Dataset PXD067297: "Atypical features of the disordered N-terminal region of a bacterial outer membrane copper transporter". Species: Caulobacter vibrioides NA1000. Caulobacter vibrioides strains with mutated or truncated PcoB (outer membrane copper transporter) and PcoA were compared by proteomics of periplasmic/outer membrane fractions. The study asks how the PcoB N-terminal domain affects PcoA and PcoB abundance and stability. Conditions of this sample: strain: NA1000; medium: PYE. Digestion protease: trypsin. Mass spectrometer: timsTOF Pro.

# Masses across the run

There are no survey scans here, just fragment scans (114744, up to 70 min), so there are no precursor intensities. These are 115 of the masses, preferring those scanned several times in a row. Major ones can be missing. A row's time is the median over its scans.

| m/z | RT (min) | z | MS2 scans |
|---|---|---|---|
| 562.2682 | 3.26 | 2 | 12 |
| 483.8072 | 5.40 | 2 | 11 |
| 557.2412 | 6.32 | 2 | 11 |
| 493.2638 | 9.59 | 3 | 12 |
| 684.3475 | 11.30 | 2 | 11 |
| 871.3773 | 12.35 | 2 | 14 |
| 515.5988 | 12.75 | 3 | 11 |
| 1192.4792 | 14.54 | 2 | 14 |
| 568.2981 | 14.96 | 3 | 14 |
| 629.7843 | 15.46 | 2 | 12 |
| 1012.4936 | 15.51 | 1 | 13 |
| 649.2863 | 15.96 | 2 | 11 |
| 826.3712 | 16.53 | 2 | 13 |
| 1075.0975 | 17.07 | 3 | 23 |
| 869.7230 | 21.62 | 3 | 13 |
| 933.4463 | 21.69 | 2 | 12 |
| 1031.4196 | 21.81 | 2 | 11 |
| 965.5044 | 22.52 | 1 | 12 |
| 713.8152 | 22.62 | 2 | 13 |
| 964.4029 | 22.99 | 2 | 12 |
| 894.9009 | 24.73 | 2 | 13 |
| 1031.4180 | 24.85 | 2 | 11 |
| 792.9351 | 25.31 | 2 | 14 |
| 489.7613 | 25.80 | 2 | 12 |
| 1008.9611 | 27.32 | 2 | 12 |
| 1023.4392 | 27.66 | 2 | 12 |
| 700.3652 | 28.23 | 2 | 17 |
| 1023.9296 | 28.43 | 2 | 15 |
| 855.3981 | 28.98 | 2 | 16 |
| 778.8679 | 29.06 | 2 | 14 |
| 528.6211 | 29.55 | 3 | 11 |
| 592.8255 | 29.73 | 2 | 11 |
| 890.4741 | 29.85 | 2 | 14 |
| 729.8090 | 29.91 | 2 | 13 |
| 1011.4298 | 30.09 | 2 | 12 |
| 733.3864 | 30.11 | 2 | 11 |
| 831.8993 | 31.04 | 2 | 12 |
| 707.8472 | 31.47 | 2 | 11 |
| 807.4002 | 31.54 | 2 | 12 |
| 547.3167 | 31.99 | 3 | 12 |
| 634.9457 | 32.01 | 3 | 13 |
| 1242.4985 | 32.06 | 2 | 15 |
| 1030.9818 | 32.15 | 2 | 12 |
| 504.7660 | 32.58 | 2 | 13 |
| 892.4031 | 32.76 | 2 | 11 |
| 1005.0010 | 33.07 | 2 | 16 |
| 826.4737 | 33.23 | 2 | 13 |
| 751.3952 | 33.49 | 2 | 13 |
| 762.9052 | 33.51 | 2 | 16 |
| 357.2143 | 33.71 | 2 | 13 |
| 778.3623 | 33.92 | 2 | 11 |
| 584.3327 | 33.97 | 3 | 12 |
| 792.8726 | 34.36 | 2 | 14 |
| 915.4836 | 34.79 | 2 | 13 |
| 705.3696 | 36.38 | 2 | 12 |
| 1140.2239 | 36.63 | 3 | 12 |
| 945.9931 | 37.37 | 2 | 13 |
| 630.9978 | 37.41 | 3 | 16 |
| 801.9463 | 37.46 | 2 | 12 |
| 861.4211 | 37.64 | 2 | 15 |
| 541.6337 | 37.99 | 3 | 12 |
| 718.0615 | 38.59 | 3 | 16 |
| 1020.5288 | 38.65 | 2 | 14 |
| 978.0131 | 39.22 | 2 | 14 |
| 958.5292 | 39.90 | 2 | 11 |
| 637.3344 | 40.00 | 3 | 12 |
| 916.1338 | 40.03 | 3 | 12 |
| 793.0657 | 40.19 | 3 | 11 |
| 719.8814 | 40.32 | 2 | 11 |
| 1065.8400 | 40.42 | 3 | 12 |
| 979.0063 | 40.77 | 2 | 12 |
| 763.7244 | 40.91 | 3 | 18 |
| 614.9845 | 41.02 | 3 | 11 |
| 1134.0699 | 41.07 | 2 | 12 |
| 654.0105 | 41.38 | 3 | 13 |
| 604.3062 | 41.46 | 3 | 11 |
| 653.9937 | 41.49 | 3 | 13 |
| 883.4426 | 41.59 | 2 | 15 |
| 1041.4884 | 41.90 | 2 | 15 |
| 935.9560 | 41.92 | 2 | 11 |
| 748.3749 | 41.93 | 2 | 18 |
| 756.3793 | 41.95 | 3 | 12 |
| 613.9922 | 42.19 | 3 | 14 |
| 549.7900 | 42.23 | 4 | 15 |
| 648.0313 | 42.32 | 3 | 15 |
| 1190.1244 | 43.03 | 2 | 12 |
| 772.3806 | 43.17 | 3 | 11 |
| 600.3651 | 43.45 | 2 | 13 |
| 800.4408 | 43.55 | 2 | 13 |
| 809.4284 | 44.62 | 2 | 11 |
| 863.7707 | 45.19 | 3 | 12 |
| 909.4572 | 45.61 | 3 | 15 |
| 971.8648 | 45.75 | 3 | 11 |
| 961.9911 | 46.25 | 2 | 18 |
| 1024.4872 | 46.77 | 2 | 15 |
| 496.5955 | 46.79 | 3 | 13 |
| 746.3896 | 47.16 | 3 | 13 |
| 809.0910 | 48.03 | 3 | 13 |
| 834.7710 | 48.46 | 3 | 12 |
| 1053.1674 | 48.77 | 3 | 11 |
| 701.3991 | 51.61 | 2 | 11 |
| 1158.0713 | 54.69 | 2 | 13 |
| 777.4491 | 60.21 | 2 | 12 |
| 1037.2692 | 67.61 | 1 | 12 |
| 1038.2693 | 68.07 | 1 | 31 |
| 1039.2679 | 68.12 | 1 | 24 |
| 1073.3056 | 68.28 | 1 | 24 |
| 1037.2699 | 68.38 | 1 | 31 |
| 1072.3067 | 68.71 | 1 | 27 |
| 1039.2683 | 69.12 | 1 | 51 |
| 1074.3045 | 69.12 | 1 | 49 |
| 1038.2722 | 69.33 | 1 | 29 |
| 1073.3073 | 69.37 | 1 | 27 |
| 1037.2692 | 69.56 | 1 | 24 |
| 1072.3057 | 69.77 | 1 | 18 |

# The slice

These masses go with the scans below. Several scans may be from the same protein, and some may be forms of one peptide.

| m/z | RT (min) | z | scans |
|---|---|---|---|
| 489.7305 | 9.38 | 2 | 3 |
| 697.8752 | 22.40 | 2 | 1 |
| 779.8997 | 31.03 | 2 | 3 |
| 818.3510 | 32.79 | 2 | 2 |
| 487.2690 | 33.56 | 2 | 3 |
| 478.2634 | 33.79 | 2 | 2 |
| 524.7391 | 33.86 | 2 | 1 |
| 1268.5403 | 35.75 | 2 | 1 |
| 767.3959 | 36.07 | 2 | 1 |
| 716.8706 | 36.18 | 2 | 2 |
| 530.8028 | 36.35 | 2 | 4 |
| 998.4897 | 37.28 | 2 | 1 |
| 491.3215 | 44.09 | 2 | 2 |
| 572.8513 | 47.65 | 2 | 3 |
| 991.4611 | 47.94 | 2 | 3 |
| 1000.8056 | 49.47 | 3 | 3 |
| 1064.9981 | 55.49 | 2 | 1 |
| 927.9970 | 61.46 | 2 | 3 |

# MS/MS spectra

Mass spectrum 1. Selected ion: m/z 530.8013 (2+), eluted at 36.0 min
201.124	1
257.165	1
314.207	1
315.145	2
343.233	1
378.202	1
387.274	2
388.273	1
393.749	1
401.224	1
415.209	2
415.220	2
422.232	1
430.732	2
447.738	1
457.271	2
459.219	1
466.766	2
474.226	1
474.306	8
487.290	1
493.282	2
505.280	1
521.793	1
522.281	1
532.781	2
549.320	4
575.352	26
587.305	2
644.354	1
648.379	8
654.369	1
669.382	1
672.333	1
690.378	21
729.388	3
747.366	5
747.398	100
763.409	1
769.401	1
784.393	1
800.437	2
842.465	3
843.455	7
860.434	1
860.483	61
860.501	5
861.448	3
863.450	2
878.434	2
Interpreted peaks:
201.124  b(2)
257.165  y(2)-NH3
314.207  b(3)
387.274  y(3)
422.232  y(8)-NH3++
457.271  y(4)-NH3
474.306  y(4)
487.290  y(9)++
521.793  precursor-H2O++
575.352  y(5)
587.305  b(6)
690.378  y(6)
729.388  y(7)-H2O
747.398  y(7)
769.401  b(8)-H2O
842.465  y(8)-H2O
843.455  y(8)-NH3
860.483  y(8)
Proposed sequence: SLLGDTSLVR
Chance of being right: 0.99
Protein: TonB-dependent receptor (CCNA_02910, A0A0H3CBS1)

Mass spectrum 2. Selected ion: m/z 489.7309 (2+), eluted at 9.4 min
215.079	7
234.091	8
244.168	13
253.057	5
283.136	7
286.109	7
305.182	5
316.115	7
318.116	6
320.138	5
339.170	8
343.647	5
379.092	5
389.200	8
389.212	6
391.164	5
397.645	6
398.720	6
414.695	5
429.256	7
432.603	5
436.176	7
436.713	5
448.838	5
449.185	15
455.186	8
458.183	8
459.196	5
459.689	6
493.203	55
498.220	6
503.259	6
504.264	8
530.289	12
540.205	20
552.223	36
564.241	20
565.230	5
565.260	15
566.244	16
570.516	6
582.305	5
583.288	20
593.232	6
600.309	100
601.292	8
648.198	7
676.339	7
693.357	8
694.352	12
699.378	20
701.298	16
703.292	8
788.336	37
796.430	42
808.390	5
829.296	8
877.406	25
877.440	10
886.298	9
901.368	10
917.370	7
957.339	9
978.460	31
Interpreted peaks:
244.168  y(2)
286.109  b(3)
530.289  y(5)
676.339  y(6)-NH3
693.357  y(6)
808.390  y(7)
877.406  y(8)
978.460  precursor
Proposed sequence: TS(-18.01)DYTGQPK
Chance of being right: 0.30
Alternatives: T(-18.01)SDYTGQPK - 0.05; another sequence or form - 0.65
Too few site-determining ions to place the modification firmly.
Protein: TonB-dependent receptor (CCNA_02910, A0A0H3CBS1), if the peptide is right

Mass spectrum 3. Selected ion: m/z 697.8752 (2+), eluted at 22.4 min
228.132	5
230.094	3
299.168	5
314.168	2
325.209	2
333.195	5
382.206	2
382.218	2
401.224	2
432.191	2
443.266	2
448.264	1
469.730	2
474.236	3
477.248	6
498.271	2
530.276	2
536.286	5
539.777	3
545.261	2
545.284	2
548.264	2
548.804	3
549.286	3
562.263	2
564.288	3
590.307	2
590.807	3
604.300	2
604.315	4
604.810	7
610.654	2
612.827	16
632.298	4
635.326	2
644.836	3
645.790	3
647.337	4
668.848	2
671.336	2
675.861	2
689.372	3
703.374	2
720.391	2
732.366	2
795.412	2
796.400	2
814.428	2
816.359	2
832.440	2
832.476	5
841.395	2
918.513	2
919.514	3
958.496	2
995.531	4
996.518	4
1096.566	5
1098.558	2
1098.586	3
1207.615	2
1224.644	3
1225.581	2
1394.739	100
Interpreted peaks:
299.168  b(3)
333.195  y(2)
382.206  b(4)-H2O
477.248  y(4)
498.271  y(8)++
530.276  y(5)-H2O
545.284  b(5)-H2O
548.804  y(9)++
604.315  y(10)-NH3++
612.827  y(10)++
689.372  precursor-NH3++
832.476  y(7)
918.513  b(8)
958.496  b(9)-NH3
995.531  y(8)
1096.566  y(9)
1207.615  y(10)-NH3
1224.644  y(10)
Proposed sequence: AVQTYK(+57.02)VAGSWK
Chance of being right: 0.75
Alternatives: another sequence or form - 0.25
Protein: TonB-dependent receptor (CCNA_02910, A0A0H3CBS1), if the peptide is right

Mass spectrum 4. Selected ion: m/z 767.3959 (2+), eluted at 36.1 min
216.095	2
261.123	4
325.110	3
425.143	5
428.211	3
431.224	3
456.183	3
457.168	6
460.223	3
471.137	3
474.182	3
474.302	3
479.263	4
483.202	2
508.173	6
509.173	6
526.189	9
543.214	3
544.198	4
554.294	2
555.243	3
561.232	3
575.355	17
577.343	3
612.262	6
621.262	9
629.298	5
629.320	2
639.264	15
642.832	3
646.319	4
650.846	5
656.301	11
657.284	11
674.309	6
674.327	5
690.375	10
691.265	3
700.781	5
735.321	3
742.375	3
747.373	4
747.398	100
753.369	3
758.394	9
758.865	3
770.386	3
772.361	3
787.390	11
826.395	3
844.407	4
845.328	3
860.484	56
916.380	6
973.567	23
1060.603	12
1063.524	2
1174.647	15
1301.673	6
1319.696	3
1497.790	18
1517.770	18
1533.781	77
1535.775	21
Relative to scan 1, the neutral mass is about 473.19 Da heavier. Recurring here: that scan's y(4), y(5), y(6), y(7) and y(8). Moved by the same mass: that scan's b(2) to 674.309 (b(7) here), b(3) to 787.390 (b(8) here).
Interpreted peaks:
216.095  b(2)
456.183  b(5)-H2O
457.168  b(5)-NH3
474.302  y(4)
543.214  b(6)-H2O
544.198  b(6)-NH3
561.232  b(6)
575.355  y(5)
650.846  y(13)-H2O++
656.301  b(7)-H2O
657.284  b(7)-NH3
674.309  b(7)
690.375  y(6)
747.398  y(7)
758.394  precursor-H2O++
787.390  b(8)
826.395  b(9)-H2O
844.407  b(9)
860.484  y(8)
973.567  y(9)
1060.603  y(10)
1174.647  y(11)
1301.673  y(13)-NH3
1533.781  precursor
Proposed sequence: TNGSNSLLGDTSLVR
Chance of being right: 0.99
Protein: TonB-dependent receptor (CCNA_02910, A0A0H3CBS1)

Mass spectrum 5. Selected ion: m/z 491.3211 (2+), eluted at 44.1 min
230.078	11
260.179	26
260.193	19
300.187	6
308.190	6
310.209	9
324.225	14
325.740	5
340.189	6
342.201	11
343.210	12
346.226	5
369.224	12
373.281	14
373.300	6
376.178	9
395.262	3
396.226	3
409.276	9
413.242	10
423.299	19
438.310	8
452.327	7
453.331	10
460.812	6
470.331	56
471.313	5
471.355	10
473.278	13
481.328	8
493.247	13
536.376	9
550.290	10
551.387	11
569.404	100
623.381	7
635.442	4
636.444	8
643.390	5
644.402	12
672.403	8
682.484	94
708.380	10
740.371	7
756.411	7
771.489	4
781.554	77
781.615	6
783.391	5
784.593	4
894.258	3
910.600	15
Interpreted peaks:
260.193  y(2)
342.201  int EVL
373.281  y(3)
413.242  b(4)
423.299  int LVPL
452.327  y(4)-H2O
470.331  y(4)
569.404  y(5)
682.484  y(6)
781.554  y(7)
910.600  y(8)
Proposed sequence: AEVLVPLLK
Chance of being right: 0.99
Protein: TonB-dependent receptor (CCNA_02910, A0A0H3CBS1)

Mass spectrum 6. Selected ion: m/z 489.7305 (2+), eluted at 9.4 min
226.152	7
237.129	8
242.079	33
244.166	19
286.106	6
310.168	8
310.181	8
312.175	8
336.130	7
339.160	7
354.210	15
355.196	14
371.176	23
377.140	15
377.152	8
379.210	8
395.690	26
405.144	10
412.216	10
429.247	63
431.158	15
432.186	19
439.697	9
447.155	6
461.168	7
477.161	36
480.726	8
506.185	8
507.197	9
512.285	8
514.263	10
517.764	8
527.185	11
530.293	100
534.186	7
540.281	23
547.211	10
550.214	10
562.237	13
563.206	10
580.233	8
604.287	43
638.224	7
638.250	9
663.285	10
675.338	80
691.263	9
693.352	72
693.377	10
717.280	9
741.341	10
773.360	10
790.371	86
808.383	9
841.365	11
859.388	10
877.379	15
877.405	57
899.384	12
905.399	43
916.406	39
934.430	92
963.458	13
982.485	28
Interpreted peaks:
244.166  y(2)
286.106  b(3)
355.196  y(3)-NH3
395.690  y(7)++
412.216  y(4)-NH3
429.247  y(4)
431.158  b(4)-H2O
480.726  precursor-H2O++
512.285  y(5)-H2O
530.293  y(5)
550.214  b(5)
693.352  y(6)
717.280  b(7)-H2O
790.371  y(7)
859.388  y(8)-H2O
877.405  y(8)
Proposed sequence: TSD(-18.01)YTGQPK
Chance of being right: 0.80
Alternatives: TS(-18.01)DYTGQPK - 0.05; another sequence or form - 0.15
Too few site-determining ions to place the modification firmly.
Protein: TonB-dependent receptor (CCNA_02910, A0A0H3CBS1)

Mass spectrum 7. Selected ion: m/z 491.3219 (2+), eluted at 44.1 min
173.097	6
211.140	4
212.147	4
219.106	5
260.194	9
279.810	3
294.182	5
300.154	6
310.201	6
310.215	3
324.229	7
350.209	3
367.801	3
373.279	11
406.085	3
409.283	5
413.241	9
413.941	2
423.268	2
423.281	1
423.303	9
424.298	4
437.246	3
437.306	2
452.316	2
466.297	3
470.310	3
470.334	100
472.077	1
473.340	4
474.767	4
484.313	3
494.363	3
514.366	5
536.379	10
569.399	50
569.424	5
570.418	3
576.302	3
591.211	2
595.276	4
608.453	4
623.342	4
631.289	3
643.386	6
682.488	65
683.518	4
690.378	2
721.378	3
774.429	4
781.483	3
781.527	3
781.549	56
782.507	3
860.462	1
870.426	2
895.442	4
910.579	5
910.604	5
The same precursor as scan 5 and at about the same time. The peaks in common include that scan's b(4), y(2), y(3), y(4), y(5), y(6), y(7) and y(8).
Interpreted peaks:
260.194  y(2)
300.154  b(3)
324.229  int PLL
373.279  y(3)
409.283  int VLVP
413.241  b(4)
470.334  y(4)
569.399  y(5)
682.488  y(6)
781.549  y(7)
910.604  y(8)
Proposed sequence: AEVLVPLLK
Chance of being right: 0.99
Protein: TonB-dependent receptor (CCNA_02910, A0A0H3CBS1)

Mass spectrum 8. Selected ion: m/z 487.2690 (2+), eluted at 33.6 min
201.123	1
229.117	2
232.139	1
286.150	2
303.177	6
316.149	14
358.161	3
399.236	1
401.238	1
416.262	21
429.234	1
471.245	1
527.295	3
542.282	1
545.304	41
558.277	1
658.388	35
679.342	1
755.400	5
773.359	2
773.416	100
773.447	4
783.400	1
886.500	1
Interpreted peaks:
201.123  b(2)
229.117  int LD
232.139  y(2)
286.150  y(3)-NH3
303.177  y(3)
316.149  b(3)
358.161  int DLE
399.236  y(4)-NH3
401.238  a(4)
416.262  y(4)
429.234  b(4)
471.245  int LDLE
527.295  y(5)-H2O
545.304  y(5)
558.277  b(5)
658.388  y(6)
755.400  y(7)-H2O
773.416  y(7)
886.500  y(8)
Proposed sequence: SLDLELAGR
Chance of being right: 0.99
Protein: TonB-dependent receptor (CCNA_02910, A0A0H3CBS1)

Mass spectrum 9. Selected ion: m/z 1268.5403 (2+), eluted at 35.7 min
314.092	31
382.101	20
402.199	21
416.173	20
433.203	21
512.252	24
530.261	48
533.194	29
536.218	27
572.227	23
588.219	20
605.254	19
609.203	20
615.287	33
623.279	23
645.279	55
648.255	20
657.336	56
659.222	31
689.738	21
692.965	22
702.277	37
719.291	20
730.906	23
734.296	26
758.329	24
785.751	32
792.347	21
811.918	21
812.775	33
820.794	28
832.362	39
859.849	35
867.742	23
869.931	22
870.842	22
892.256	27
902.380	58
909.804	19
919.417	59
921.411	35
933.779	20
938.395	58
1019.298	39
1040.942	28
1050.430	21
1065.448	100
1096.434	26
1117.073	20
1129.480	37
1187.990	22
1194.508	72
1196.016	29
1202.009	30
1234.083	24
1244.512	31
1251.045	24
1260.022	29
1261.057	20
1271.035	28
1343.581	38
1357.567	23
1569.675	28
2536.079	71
Interpreted peaks:
402.199  b(4)
416.173  y(4)-NH3
433.203  y(4)
512.252  b(5)-H2O
530.261  b(5)
588.219  y(6)-NH3
605.254  y(6)
645.279  b(6)
702.277  y(7)-NH3
719.291  y(7)
902.380  y(9)-NH3
919.417  y(9)
1065.448  b(9)
1260.022  precursor-NH3++
1343.581  y(13)
2536.079  precursor
Proposed sequence: INSSQDYEQQYGGFSINGDTANQ
Chance of being right: 0.90
Protein: TonB-dependent receptor (CCNA_02910, A0A0H3CBS1)

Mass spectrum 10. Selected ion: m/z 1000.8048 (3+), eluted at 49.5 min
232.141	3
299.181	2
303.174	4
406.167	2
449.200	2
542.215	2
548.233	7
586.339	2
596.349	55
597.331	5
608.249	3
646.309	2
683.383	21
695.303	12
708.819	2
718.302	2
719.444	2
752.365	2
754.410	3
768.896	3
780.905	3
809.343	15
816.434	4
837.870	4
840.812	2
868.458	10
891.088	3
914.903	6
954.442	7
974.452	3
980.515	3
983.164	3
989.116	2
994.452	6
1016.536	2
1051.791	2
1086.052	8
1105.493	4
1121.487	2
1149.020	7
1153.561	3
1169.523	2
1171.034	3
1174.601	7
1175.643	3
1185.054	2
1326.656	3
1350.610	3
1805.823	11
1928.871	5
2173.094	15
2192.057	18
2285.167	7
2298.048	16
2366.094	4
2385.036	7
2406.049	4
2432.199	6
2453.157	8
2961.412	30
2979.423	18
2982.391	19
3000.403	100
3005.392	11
Interpreted peaks:
232.141  y(2)
303.174  y(3)
548.233  b(5)
596.349  y(6)
683.383  y(7)
695.303  b(6)
754.410  y(8)
809.343  b(7)
868.458  y(9)
1121.487  b(10)
1153.561  y(23)++
1928.871  b(18)
2192.057  y(22)
2453.157  y(24)
3000.403  precursor
Proposed sequence: AEEFAFNPSQDLATGNLTGFNASPPVAGR with a sodium ion in place of a proton (+21.982 Da); the site is not settled
Chance of being right: 0.40
Alternatives: another sequence or form - 0.60
Protein: TonB-dependent receptor (CCNA_02910, A0A0H3CBS1), if the peptide is right

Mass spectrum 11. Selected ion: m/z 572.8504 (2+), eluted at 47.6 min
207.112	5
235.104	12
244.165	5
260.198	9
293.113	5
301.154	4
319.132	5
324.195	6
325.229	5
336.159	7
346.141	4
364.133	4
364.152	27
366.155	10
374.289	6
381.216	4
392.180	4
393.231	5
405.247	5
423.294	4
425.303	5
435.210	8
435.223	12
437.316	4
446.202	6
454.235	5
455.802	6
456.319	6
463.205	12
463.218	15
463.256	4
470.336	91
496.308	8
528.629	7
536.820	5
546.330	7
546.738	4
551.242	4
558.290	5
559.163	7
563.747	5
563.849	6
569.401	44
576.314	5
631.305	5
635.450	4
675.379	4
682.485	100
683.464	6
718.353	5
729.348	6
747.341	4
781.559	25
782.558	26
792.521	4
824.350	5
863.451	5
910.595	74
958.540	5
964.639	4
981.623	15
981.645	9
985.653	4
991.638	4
Compared with scan 7, this peptide measures about 163.06 Da heavier. The peaks in common include scan 7's y(2), y(4), y(5), y(6), y(7) and y(8). Moved by the same mass: that scan's b(3) to 463.218 (b(4) here).
Interpreted peaks:
207.112  a(2)
235.104  b(2)
260.198  y(2)
336.159  a(3)
346.141  b(3)-H2O
364.152  b(3)
435.223  a(4)
455.802  y(8)++
463.218  b(4)
470.336  y(4)
558.290  b(5)-H2O
563.849  precursor-H2O++
569.401  y(5)
576.314  b(5)
675.379  b(6)
682.485  y(6)
781.559  y(7)
782.558  y(7) M+1
910.595  y(8)
981.645  y(9)
Proposed sequence: YAEVLVPLLK
Chance of being right: 0.99
Protein: TonB-dependent receptor (CCNA_02910, A0A0H3CBS1)

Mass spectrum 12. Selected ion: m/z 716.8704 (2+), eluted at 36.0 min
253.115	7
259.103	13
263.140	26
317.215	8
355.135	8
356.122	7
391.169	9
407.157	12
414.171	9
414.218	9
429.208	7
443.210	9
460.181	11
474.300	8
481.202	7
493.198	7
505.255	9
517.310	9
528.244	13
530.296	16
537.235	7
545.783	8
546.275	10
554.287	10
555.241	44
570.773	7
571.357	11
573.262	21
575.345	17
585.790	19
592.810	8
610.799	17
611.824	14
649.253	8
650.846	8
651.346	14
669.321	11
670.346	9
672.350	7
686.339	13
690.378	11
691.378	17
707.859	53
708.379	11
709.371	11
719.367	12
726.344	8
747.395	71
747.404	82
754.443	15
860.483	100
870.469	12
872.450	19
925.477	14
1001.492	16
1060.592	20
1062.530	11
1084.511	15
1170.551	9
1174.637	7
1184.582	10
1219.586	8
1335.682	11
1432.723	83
Compared with scan 4, this peptide measures about 101.05 Da lighter. The peaks in common include scan 4's y(4), y(5), y(6), y(7), y(8), y(10) and y(11). Moved by the same mass: scan 4's b(6) to 460.181 (b(5) here), b(7) to 573.262 (b(6) here), b(8) to 686.339 (b(7) here).
Interpreted peaks:
259.103  b(3)
355.135  b(4)-H2O
356.122  b(4)-NH3
460.181  b(5)
474.300  y(4)
573.262  b(6)
575.345  y(5)
650.846  y(13)-H2O++
651.346  y(13)-NH3++
669.321  b(7)-NH3
686.339  b(7)
690.378  y(6)
707.859  precursor-H2O++
726.344  b(8)-NH3
747.404  y(7)
860.483  y(8)
1060.592  y(10)
1174.637  y(11)
Proposed sequence: NGSNSLLGDTSLVR
Chance of being right: 0.99
Protein: TonB-dependent receptor (CCNA_02910, A0A0H3CBS1)

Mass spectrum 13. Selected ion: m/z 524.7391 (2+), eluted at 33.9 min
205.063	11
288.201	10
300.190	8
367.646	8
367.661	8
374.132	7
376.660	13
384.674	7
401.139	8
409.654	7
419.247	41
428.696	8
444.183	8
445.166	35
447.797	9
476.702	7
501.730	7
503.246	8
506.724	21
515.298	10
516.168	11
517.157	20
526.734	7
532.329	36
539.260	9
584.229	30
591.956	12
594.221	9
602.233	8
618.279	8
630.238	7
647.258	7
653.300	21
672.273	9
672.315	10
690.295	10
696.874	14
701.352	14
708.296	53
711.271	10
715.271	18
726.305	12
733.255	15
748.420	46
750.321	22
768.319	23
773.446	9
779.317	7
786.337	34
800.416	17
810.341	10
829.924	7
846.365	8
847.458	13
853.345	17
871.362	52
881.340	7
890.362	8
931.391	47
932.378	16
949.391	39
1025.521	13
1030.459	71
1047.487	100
Interpreted peaks:
288.201  y(2)
374.132  a(3)
384.674  y(6)-H2O++
419.247  y(3)
515.298  y(4)-NH3
517.157  b(4)
532.329  y(4)
630.238  b(5)
768.319  y(6)-H2O
786.337  y(6)
931.391  y(7)-H2O
932.378  y(7)-NH3
949.391  y(7)
Proposed sequence: VYDDLMLR and an aluminium ion in place of three protons (+23.958 Da), position not fixed by the fragments
Chance of being right: 0.90
Protein: TonB-dependent receptor (CCNA_02910, A0A0H3CBS1)

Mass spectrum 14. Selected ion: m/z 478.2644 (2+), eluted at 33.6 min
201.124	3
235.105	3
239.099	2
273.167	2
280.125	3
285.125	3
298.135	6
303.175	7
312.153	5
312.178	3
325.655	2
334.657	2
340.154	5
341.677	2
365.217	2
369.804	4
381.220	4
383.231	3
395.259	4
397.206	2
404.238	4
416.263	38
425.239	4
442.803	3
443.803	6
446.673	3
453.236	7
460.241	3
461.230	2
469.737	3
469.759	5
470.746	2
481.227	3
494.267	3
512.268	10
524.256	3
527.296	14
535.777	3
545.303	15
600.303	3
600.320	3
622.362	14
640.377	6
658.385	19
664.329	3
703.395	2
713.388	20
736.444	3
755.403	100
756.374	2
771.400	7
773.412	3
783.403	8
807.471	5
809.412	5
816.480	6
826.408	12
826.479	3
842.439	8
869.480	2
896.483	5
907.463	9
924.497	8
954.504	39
Compared with scan 8, this peptide measures about 18.01 Da lighter. The peaks in common include scan 8's b(2), y(3), y(4), y(5) and y(6). Shifted by that mass: that scan's b(3) to 298.135, y(7) to 755.403.
Interpreted peaks:
201.124  b(2)
280.125  b(3)-H2O
298.135  b(3)
303.175  y(3)
416.263  y(4)
453.236  int LD(-18.01)LE
469.759  precursor-NH3++
527.296  y(5)-H2O
545.303  y(5)
640.377  y(6)-H2O
658.385  y(6)
755.403  y(7)
Proposed sequence: SLD(-18.01)LELAGR
Chance of being right: 0.90
Protein: TonB-dependent receptor (CCNA_02910, A0A0H3CBS1)

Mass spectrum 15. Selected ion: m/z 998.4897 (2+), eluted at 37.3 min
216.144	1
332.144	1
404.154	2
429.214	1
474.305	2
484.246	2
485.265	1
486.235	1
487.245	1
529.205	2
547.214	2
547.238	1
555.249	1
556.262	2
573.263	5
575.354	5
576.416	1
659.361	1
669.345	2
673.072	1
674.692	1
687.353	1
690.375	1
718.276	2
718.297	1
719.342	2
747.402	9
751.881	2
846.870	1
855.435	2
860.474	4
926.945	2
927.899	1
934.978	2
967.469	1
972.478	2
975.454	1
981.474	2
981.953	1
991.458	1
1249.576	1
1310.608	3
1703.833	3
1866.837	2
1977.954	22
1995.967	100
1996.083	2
Against scan 4, this peptide measures about 462.19 Da heavier. The peaks in common include scan 4's y(4), y(5), y(6), y(7) and y(8). Moved by the same mass: that scan's b(8) to 1249.576 (b(12) here).
Interpreted peaks:
474.305  y(4)
547.214  b(5)-NH3
575.354  y(5)
690.375  y(6)
718.276  b(7)-NH3
747.402  y(7)
860.474  y(8)
1249.576  b(12)
1995.967  precursor
Proposed sequence: QYGNTNGSNSLLGDTSLVR
Chance of being right: 0.90
Protein: TonB-dependent receptor (CCNA_02910, A0A0H3CBS1)

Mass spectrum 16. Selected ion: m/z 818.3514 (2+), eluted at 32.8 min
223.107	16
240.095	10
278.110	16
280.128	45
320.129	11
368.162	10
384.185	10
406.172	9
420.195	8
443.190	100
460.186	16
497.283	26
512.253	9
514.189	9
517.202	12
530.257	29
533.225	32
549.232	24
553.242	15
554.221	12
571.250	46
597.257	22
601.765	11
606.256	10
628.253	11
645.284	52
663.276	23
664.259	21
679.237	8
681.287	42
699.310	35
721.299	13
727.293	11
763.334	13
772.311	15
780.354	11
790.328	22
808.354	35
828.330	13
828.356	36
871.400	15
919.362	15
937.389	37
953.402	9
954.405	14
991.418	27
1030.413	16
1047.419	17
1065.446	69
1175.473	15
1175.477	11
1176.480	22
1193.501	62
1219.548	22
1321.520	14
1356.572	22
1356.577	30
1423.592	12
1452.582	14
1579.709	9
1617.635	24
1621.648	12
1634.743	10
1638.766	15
Against scan 9, this peptide measures about 900.38 Da lighter. Shared peaks include that scan's b(5), b(6) and b(9).
Interpreted peaks:
223.107  y(2)
280.128  y(3)
384.185  b(4)-H2O
406.172  int QYGG
443.190  y(4)
512.253  b(5)-H2O
530.257  b(5)
549.232  int YEQQ
554.221  y(5)-NH3
571.250  y(5)
628.253  b(6)-NH3
645.284  b(6)
699.310  y(6)
780.354  a(7)
790.328  b(7)-H2O
808.354  b(7)
828.356  y(7)
937.389  b(8)
991.418  y(8)
1065.446  b(9)
1175.477  b(10)-H2O
1176.480  b(10)-NH3
1193.501  b(10)
1321.520  y(11)
1356.572  b(11)
1452.582  b(13)-H2O
Proposed sequence: INSSQDYEQQYGGF
Chance of being right: 0.99
Protein: TonB-dependent receptor (CCNA_02910, A0A0H3CBS1)

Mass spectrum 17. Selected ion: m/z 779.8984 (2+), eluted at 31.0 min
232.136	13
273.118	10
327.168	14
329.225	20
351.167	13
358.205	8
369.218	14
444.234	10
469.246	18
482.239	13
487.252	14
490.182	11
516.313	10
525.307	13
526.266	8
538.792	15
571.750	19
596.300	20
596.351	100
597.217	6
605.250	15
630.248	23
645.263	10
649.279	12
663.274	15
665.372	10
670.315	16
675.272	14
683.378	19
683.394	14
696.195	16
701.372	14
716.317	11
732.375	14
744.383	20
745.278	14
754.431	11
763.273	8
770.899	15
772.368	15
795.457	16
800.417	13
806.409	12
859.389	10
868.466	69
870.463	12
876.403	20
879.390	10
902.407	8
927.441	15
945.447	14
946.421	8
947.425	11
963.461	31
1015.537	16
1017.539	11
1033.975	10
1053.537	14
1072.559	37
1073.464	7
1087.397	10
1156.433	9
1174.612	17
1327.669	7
Interpreted peaks:
273.118  b(3)
469.246  b(5)-H2O
487.252  b(5)
526.266  b(6)-H2O
596.351  y(6)
665.372  y(7)-H2O
683.378  y(7)
754.431  y(8)
770.899  precursor-H2O++
859.389  b(9)-NH3
868.466  y(9)
945.447  b(10)-H2O
946.421  b(10)-NH3
963.461  b(10)
1015.537  y(10)
1072.559  y(11)
1327.669  b(14)
Proposed sequence: TGNLTGFNASPPVAGR
Chance of being right: 0.99
Protein: TonB-dependent receptor (CCNA_02910, A0A0H3CBS1)

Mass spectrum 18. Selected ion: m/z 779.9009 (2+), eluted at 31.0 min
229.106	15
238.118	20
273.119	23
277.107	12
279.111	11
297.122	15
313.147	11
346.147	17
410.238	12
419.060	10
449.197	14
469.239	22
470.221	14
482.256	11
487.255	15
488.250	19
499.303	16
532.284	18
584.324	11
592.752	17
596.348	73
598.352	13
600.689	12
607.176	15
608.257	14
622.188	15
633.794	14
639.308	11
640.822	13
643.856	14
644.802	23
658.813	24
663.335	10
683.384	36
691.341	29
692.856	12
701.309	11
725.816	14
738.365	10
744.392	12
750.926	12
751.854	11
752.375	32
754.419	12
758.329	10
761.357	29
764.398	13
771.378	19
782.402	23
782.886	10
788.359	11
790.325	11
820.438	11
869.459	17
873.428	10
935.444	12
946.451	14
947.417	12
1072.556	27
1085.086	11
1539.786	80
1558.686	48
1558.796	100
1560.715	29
Same precursor as scan 17 and at about the same time. The peaks in common include that scan's b(3), b(5), y(6), y(7), y(8) and y(11).
Interpreted peaks:
273.119  b(3)
469.239  b(5)-H2O
470.221  b(5)-NH3
487.255  b(5)
499.303  y(5)
596.348  y(6)
643.856  y(13)++
683.384  y(7)
691.341  b(7)
754.419  y(8)
771.378  precursor-NH3++
788.359  b(8)-NH3
1072.556  y(11)
1558.796  precursor
Proposed sequence: TGNLTGFNASPPVAGR
Chance of being right: 0.90
Protein: TonB-dependent receptor (CCNA_02910, A0A0H3CBS1)

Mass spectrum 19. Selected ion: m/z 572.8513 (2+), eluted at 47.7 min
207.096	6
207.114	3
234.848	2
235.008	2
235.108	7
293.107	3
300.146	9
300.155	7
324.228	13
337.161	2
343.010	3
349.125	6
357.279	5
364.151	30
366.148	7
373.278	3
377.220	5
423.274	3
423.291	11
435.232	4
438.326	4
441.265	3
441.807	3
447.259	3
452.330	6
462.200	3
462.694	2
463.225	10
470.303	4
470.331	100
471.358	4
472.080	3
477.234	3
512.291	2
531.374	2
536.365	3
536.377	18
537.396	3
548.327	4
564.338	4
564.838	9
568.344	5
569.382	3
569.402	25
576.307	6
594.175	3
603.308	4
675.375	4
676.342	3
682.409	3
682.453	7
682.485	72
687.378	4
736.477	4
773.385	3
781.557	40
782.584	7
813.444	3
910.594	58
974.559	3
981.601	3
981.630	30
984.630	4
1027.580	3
The same precursor as scan 11 and at about the same time. Recurring here: that scan's b(5), b(6), y(4), y(5), y(6), y(7), y(8) and y(9).
Interpreted peaks:
207.114  a(2)
235.108  b(2)
300.155  int AEV
324.228  int PLL
364.151  b(3)
373.278  y(3)
463.225  b(4)
470.331  y(4)
564.338  precursor-NH3++
569.402  y(5)
576.307  b(5)
675.375  b(6)
682.485  y(6)
781.557  y(7)
910.594  y(8)
981.630  y(9)
Proposed sequence: YAEVLVPLLK
Chance of being right: 0.99
Protein: TonB-dependent receptor (CCNA_02910, A0A0H3CBS1)

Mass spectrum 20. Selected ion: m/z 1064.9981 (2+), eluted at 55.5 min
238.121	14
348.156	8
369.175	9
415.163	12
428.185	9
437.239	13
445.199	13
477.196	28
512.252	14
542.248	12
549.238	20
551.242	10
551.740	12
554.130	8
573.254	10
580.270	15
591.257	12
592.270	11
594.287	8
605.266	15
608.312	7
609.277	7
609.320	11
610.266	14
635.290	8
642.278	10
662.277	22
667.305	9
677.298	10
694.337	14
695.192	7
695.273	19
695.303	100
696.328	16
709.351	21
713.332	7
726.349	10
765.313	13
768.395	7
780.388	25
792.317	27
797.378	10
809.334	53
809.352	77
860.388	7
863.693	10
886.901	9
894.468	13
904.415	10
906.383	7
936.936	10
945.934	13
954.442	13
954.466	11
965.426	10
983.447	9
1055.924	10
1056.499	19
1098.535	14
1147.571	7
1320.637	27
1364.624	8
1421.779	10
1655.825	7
Interpreted peaks:
348.156  int EFA
437.239  y(4)
477.196  b(4)
608.312  y(6)
667.305  a(6)
677.298  b(6)-H2O
695.303  b(6)
709.351  y(7)
780.388  y(8)
792.317  b(7)-NH3
809.352  b(7)
906.383  b(8)
1056.499  precursor-NH3++
1320.637  y(13)
Proposed sequence: AEEFAFNPSQDLATGNLTGF
Chance of being right: 0.90
Protein: TonB-dependent receptor (CCNA_02910, A0A0H3CBS1)

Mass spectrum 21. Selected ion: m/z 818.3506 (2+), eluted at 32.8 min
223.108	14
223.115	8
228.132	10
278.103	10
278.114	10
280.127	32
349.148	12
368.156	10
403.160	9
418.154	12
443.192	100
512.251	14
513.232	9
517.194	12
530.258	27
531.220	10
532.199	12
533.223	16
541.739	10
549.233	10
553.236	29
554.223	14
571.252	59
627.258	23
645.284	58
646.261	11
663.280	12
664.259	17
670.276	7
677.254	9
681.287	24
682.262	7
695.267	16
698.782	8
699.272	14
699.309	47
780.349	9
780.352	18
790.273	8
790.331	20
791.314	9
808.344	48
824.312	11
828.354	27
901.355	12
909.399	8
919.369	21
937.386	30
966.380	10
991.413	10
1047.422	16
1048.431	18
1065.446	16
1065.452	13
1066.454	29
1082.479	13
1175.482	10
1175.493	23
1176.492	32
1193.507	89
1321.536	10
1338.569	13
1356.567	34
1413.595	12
The same precursor as scan 16 and at about the same time. The peaks in common include scan 16's y(2), y(3), y(4), y(5), y(6), y(7), y(8) and y(11).
Interpreted peaks:
223.108  y(2)
228.132  b(2)
278.114  int YGG
280.127  y(3)
349.148  int QYG
418.154  int SSQD
443.192  y(4)
512.251  b(5)-H2O
513.232  b(5)-NH3
530.258  b(5)
549.233  int YEQQ
554.223  y(5)-NH3
571.252  y(5)
645.284  b(6)
699.309  y(6)
780.352  a(7)
790.331  b(7)-H2O
791.314  b(7)-NH3
808.344  b(7)
828.354  y(7)
909.399  a(8)
919.369  b(8)-H2O
937.386  b(8)
991.413  y(8)
1047.422  b(9)-H2O
1048.431  b(9)-NH3
1065.446  b(9)
1175.493  b(10)-H2O
1176.492  b(10)-NH3
1193.507  b(10)
1321.536  y(11)
1338.569  b(11)-H2O
1356.567  b(11)
1413.595  b(12)
Proposed sequence: INSSQDYEQQYGGF
Chance of being right: 0.99
Protein: TonB-dependent receptor (CCNA_02910, A0A0H3CBS1)

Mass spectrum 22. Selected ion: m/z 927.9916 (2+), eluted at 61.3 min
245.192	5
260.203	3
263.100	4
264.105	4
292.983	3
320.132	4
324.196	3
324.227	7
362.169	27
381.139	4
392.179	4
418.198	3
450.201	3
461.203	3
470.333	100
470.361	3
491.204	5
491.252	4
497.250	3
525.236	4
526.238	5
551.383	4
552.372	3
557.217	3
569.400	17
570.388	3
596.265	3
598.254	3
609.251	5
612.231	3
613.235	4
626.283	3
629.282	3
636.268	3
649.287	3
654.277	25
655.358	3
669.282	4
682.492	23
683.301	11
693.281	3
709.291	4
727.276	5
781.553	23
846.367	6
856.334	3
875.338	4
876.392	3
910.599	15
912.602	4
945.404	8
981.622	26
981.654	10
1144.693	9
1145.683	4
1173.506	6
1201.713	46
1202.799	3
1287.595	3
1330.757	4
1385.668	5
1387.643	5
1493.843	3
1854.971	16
Relative to scan 19, this peptide measures about 710.28 Da heavier. Recurring here: scan 19's y(4), y(5), y(6), y(7), y(8) and y(9). Moved by the same mass: scan 19's b(2) to 945.404 (b(8) here), b(4) to 1173.506 (b(10) here), b(6) to 1385.668 (b(12) here).
Interpreted peaks:
263.100  b(2)
324.227  int PLL
362.169  b(3)
392.179  int VYE
470.333  y(4)
525.236  b(4)
552.372  y(5)-NH3
569.400  y(5)
626.283  a(5)
636.268  b(5)-H2O
654.277  b(5)
682.492  y(6)
693.281  b(6)-H2O
781.553  y(7)
910.599  y(8)
945.404  b(8)
981.622  y(9)
1144.693  y(10)
1173.506  b(10)
1201.713  y(11)
1330.757  y(12)
1385.668  b(12)
1493.843  y(13)
Proposed sequence: FDVYEGYAEVLVPLLK
Chance of being right: 0.99
Protein: TonB-dependent receptor (CCNA_02910, A0A0H3CBS1)

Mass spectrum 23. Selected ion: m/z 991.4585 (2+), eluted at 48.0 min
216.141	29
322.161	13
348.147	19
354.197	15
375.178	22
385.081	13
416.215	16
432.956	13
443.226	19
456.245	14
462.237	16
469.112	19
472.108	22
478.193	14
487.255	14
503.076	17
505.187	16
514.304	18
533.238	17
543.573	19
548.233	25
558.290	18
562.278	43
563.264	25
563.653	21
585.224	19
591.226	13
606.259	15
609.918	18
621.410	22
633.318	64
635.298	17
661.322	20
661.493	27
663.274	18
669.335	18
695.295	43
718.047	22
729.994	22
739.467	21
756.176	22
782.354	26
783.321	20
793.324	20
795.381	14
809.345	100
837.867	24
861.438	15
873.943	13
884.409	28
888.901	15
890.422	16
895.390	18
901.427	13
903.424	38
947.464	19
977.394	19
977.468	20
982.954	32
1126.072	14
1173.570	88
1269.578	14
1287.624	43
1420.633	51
Compared with scan 20, this peptide measures about 147.08 Da lighter. The peaks in common include scan 20's b(6) and b(7). Moved by the same mass: scan 20's y(7) to 562.278 (y(6) here), y(8) to 633.318 (y(7) here), y(13) to 1173.570 (y(12) here).
Interpreted peaks:
443.226  y(5)-H2O
548.233  b(5)
562.278  y(6)
633.318  y(7)
695.295  b(6)
809.345  b(7)
861.438  y(9)
982.954  precursor-NH3++
1173.570  y(12)
1287.624  y(13)
1420.633  b(13)
Proposed sequence: AEEFAFNPSQDLATGNLTG
Chance of being right: 0.85
Alternatives: another sequence or form - 0.15
Protein: TonB-dependent receptor (CCNA_02910, A0A0H3CBS1)

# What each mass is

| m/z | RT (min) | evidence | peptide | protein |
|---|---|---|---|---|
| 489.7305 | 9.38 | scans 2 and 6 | TSD(-18.01)YTGQPK (site uncertain) | TonB-dependent receptor (A0A0H3CBS1) |
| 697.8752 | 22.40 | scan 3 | AVQTYK(+57.02)VAGSWK (uncertain) | TonB-dependent receptor (A0A0H3CBS1), if the peptide is right |
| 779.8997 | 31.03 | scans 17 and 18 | TGNLTGFNASPPVAGR | TonB-dependent receptor (A0A0H3CBS1) |
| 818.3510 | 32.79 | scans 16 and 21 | INSSQDYEQQYGGF | TonB-dependent receptor (A0A0H3CBS1) |
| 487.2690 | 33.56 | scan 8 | SLDLELAGR | TonB-dependent receptor (A0A0H3CBS1) |
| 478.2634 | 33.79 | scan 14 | SLD(-18.01)LELAGR | TonB-dependent receptor (A0A0H3CBS1) |
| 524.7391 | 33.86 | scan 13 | VYDDLMLR and an aluminium ion in place of three protons (+23.958 Da), position not fixed by the fragments | TonB-dependent receptor (A0A0H3CBS1) |
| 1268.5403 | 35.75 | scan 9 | INSSQDYEQQYGGFSINGDTANQ | TonB-dependent receptor (A0A0H3CBS1) |
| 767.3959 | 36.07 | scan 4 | TNGSNSLLGDTSLVR | TonB-dependent receptor (A0A0H3CBS1) |
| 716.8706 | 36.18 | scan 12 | NGSNSLLGDTSLVR | TonB-dependent receptor (A0A0H3CBS1) |
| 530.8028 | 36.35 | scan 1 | SLLGDTSLVR | TonB-dependent receptor (A0A0H3CBS1) |
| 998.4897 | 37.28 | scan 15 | QYGNTNGSNSLLGDTSLVR | TonB-dependent receptor (A0A0H3CBS1) |
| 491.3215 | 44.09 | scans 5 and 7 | AEVLVPLLK | TonB-dependent receptor (A0A0H3CBS1) |
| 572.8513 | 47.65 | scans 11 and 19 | YAEVLVPLLK | TonB-dependent receptor (A0A0H3CBS1) |
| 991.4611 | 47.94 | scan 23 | AEEFAFNPSQDLATGNLTG | TonB-dependent receptor (A0A0H3CBS1) |
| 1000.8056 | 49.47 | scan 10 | AEEFAFNPSQDLATGNLTGFNASPPVAGR + a sodium ion in place of a proton (+21.982 Da) (site open) (only a guess) | TonB-dependent receptor (A0A0H3CBS1), if the peptide is right |
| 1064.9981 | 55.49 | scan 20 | AEEFAFNPSQDLATGNLTGF | TonB-dependent receptor (A0A0H3CBS1) |
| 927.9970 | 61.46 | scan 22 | FDVYEGYAEVLVPLLK | TonB-dependent receptor (A0A0H3CBS1) |

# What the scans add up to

- Scans 1, 4, 5, 6, 7, 8, 9, 11, 12, 13, 14, 15, 16, 17, 18, 19, 20, 21, 22 and 23: 15 peptides of TonB-dependent receptor (CCNA_02910, A0A0H3CBS1). These scans cover residues 453-471, 515-537, 555-599, 606-623 and 636-643 of its 979 residues. Scans 2, 3 and 10 may belong here too.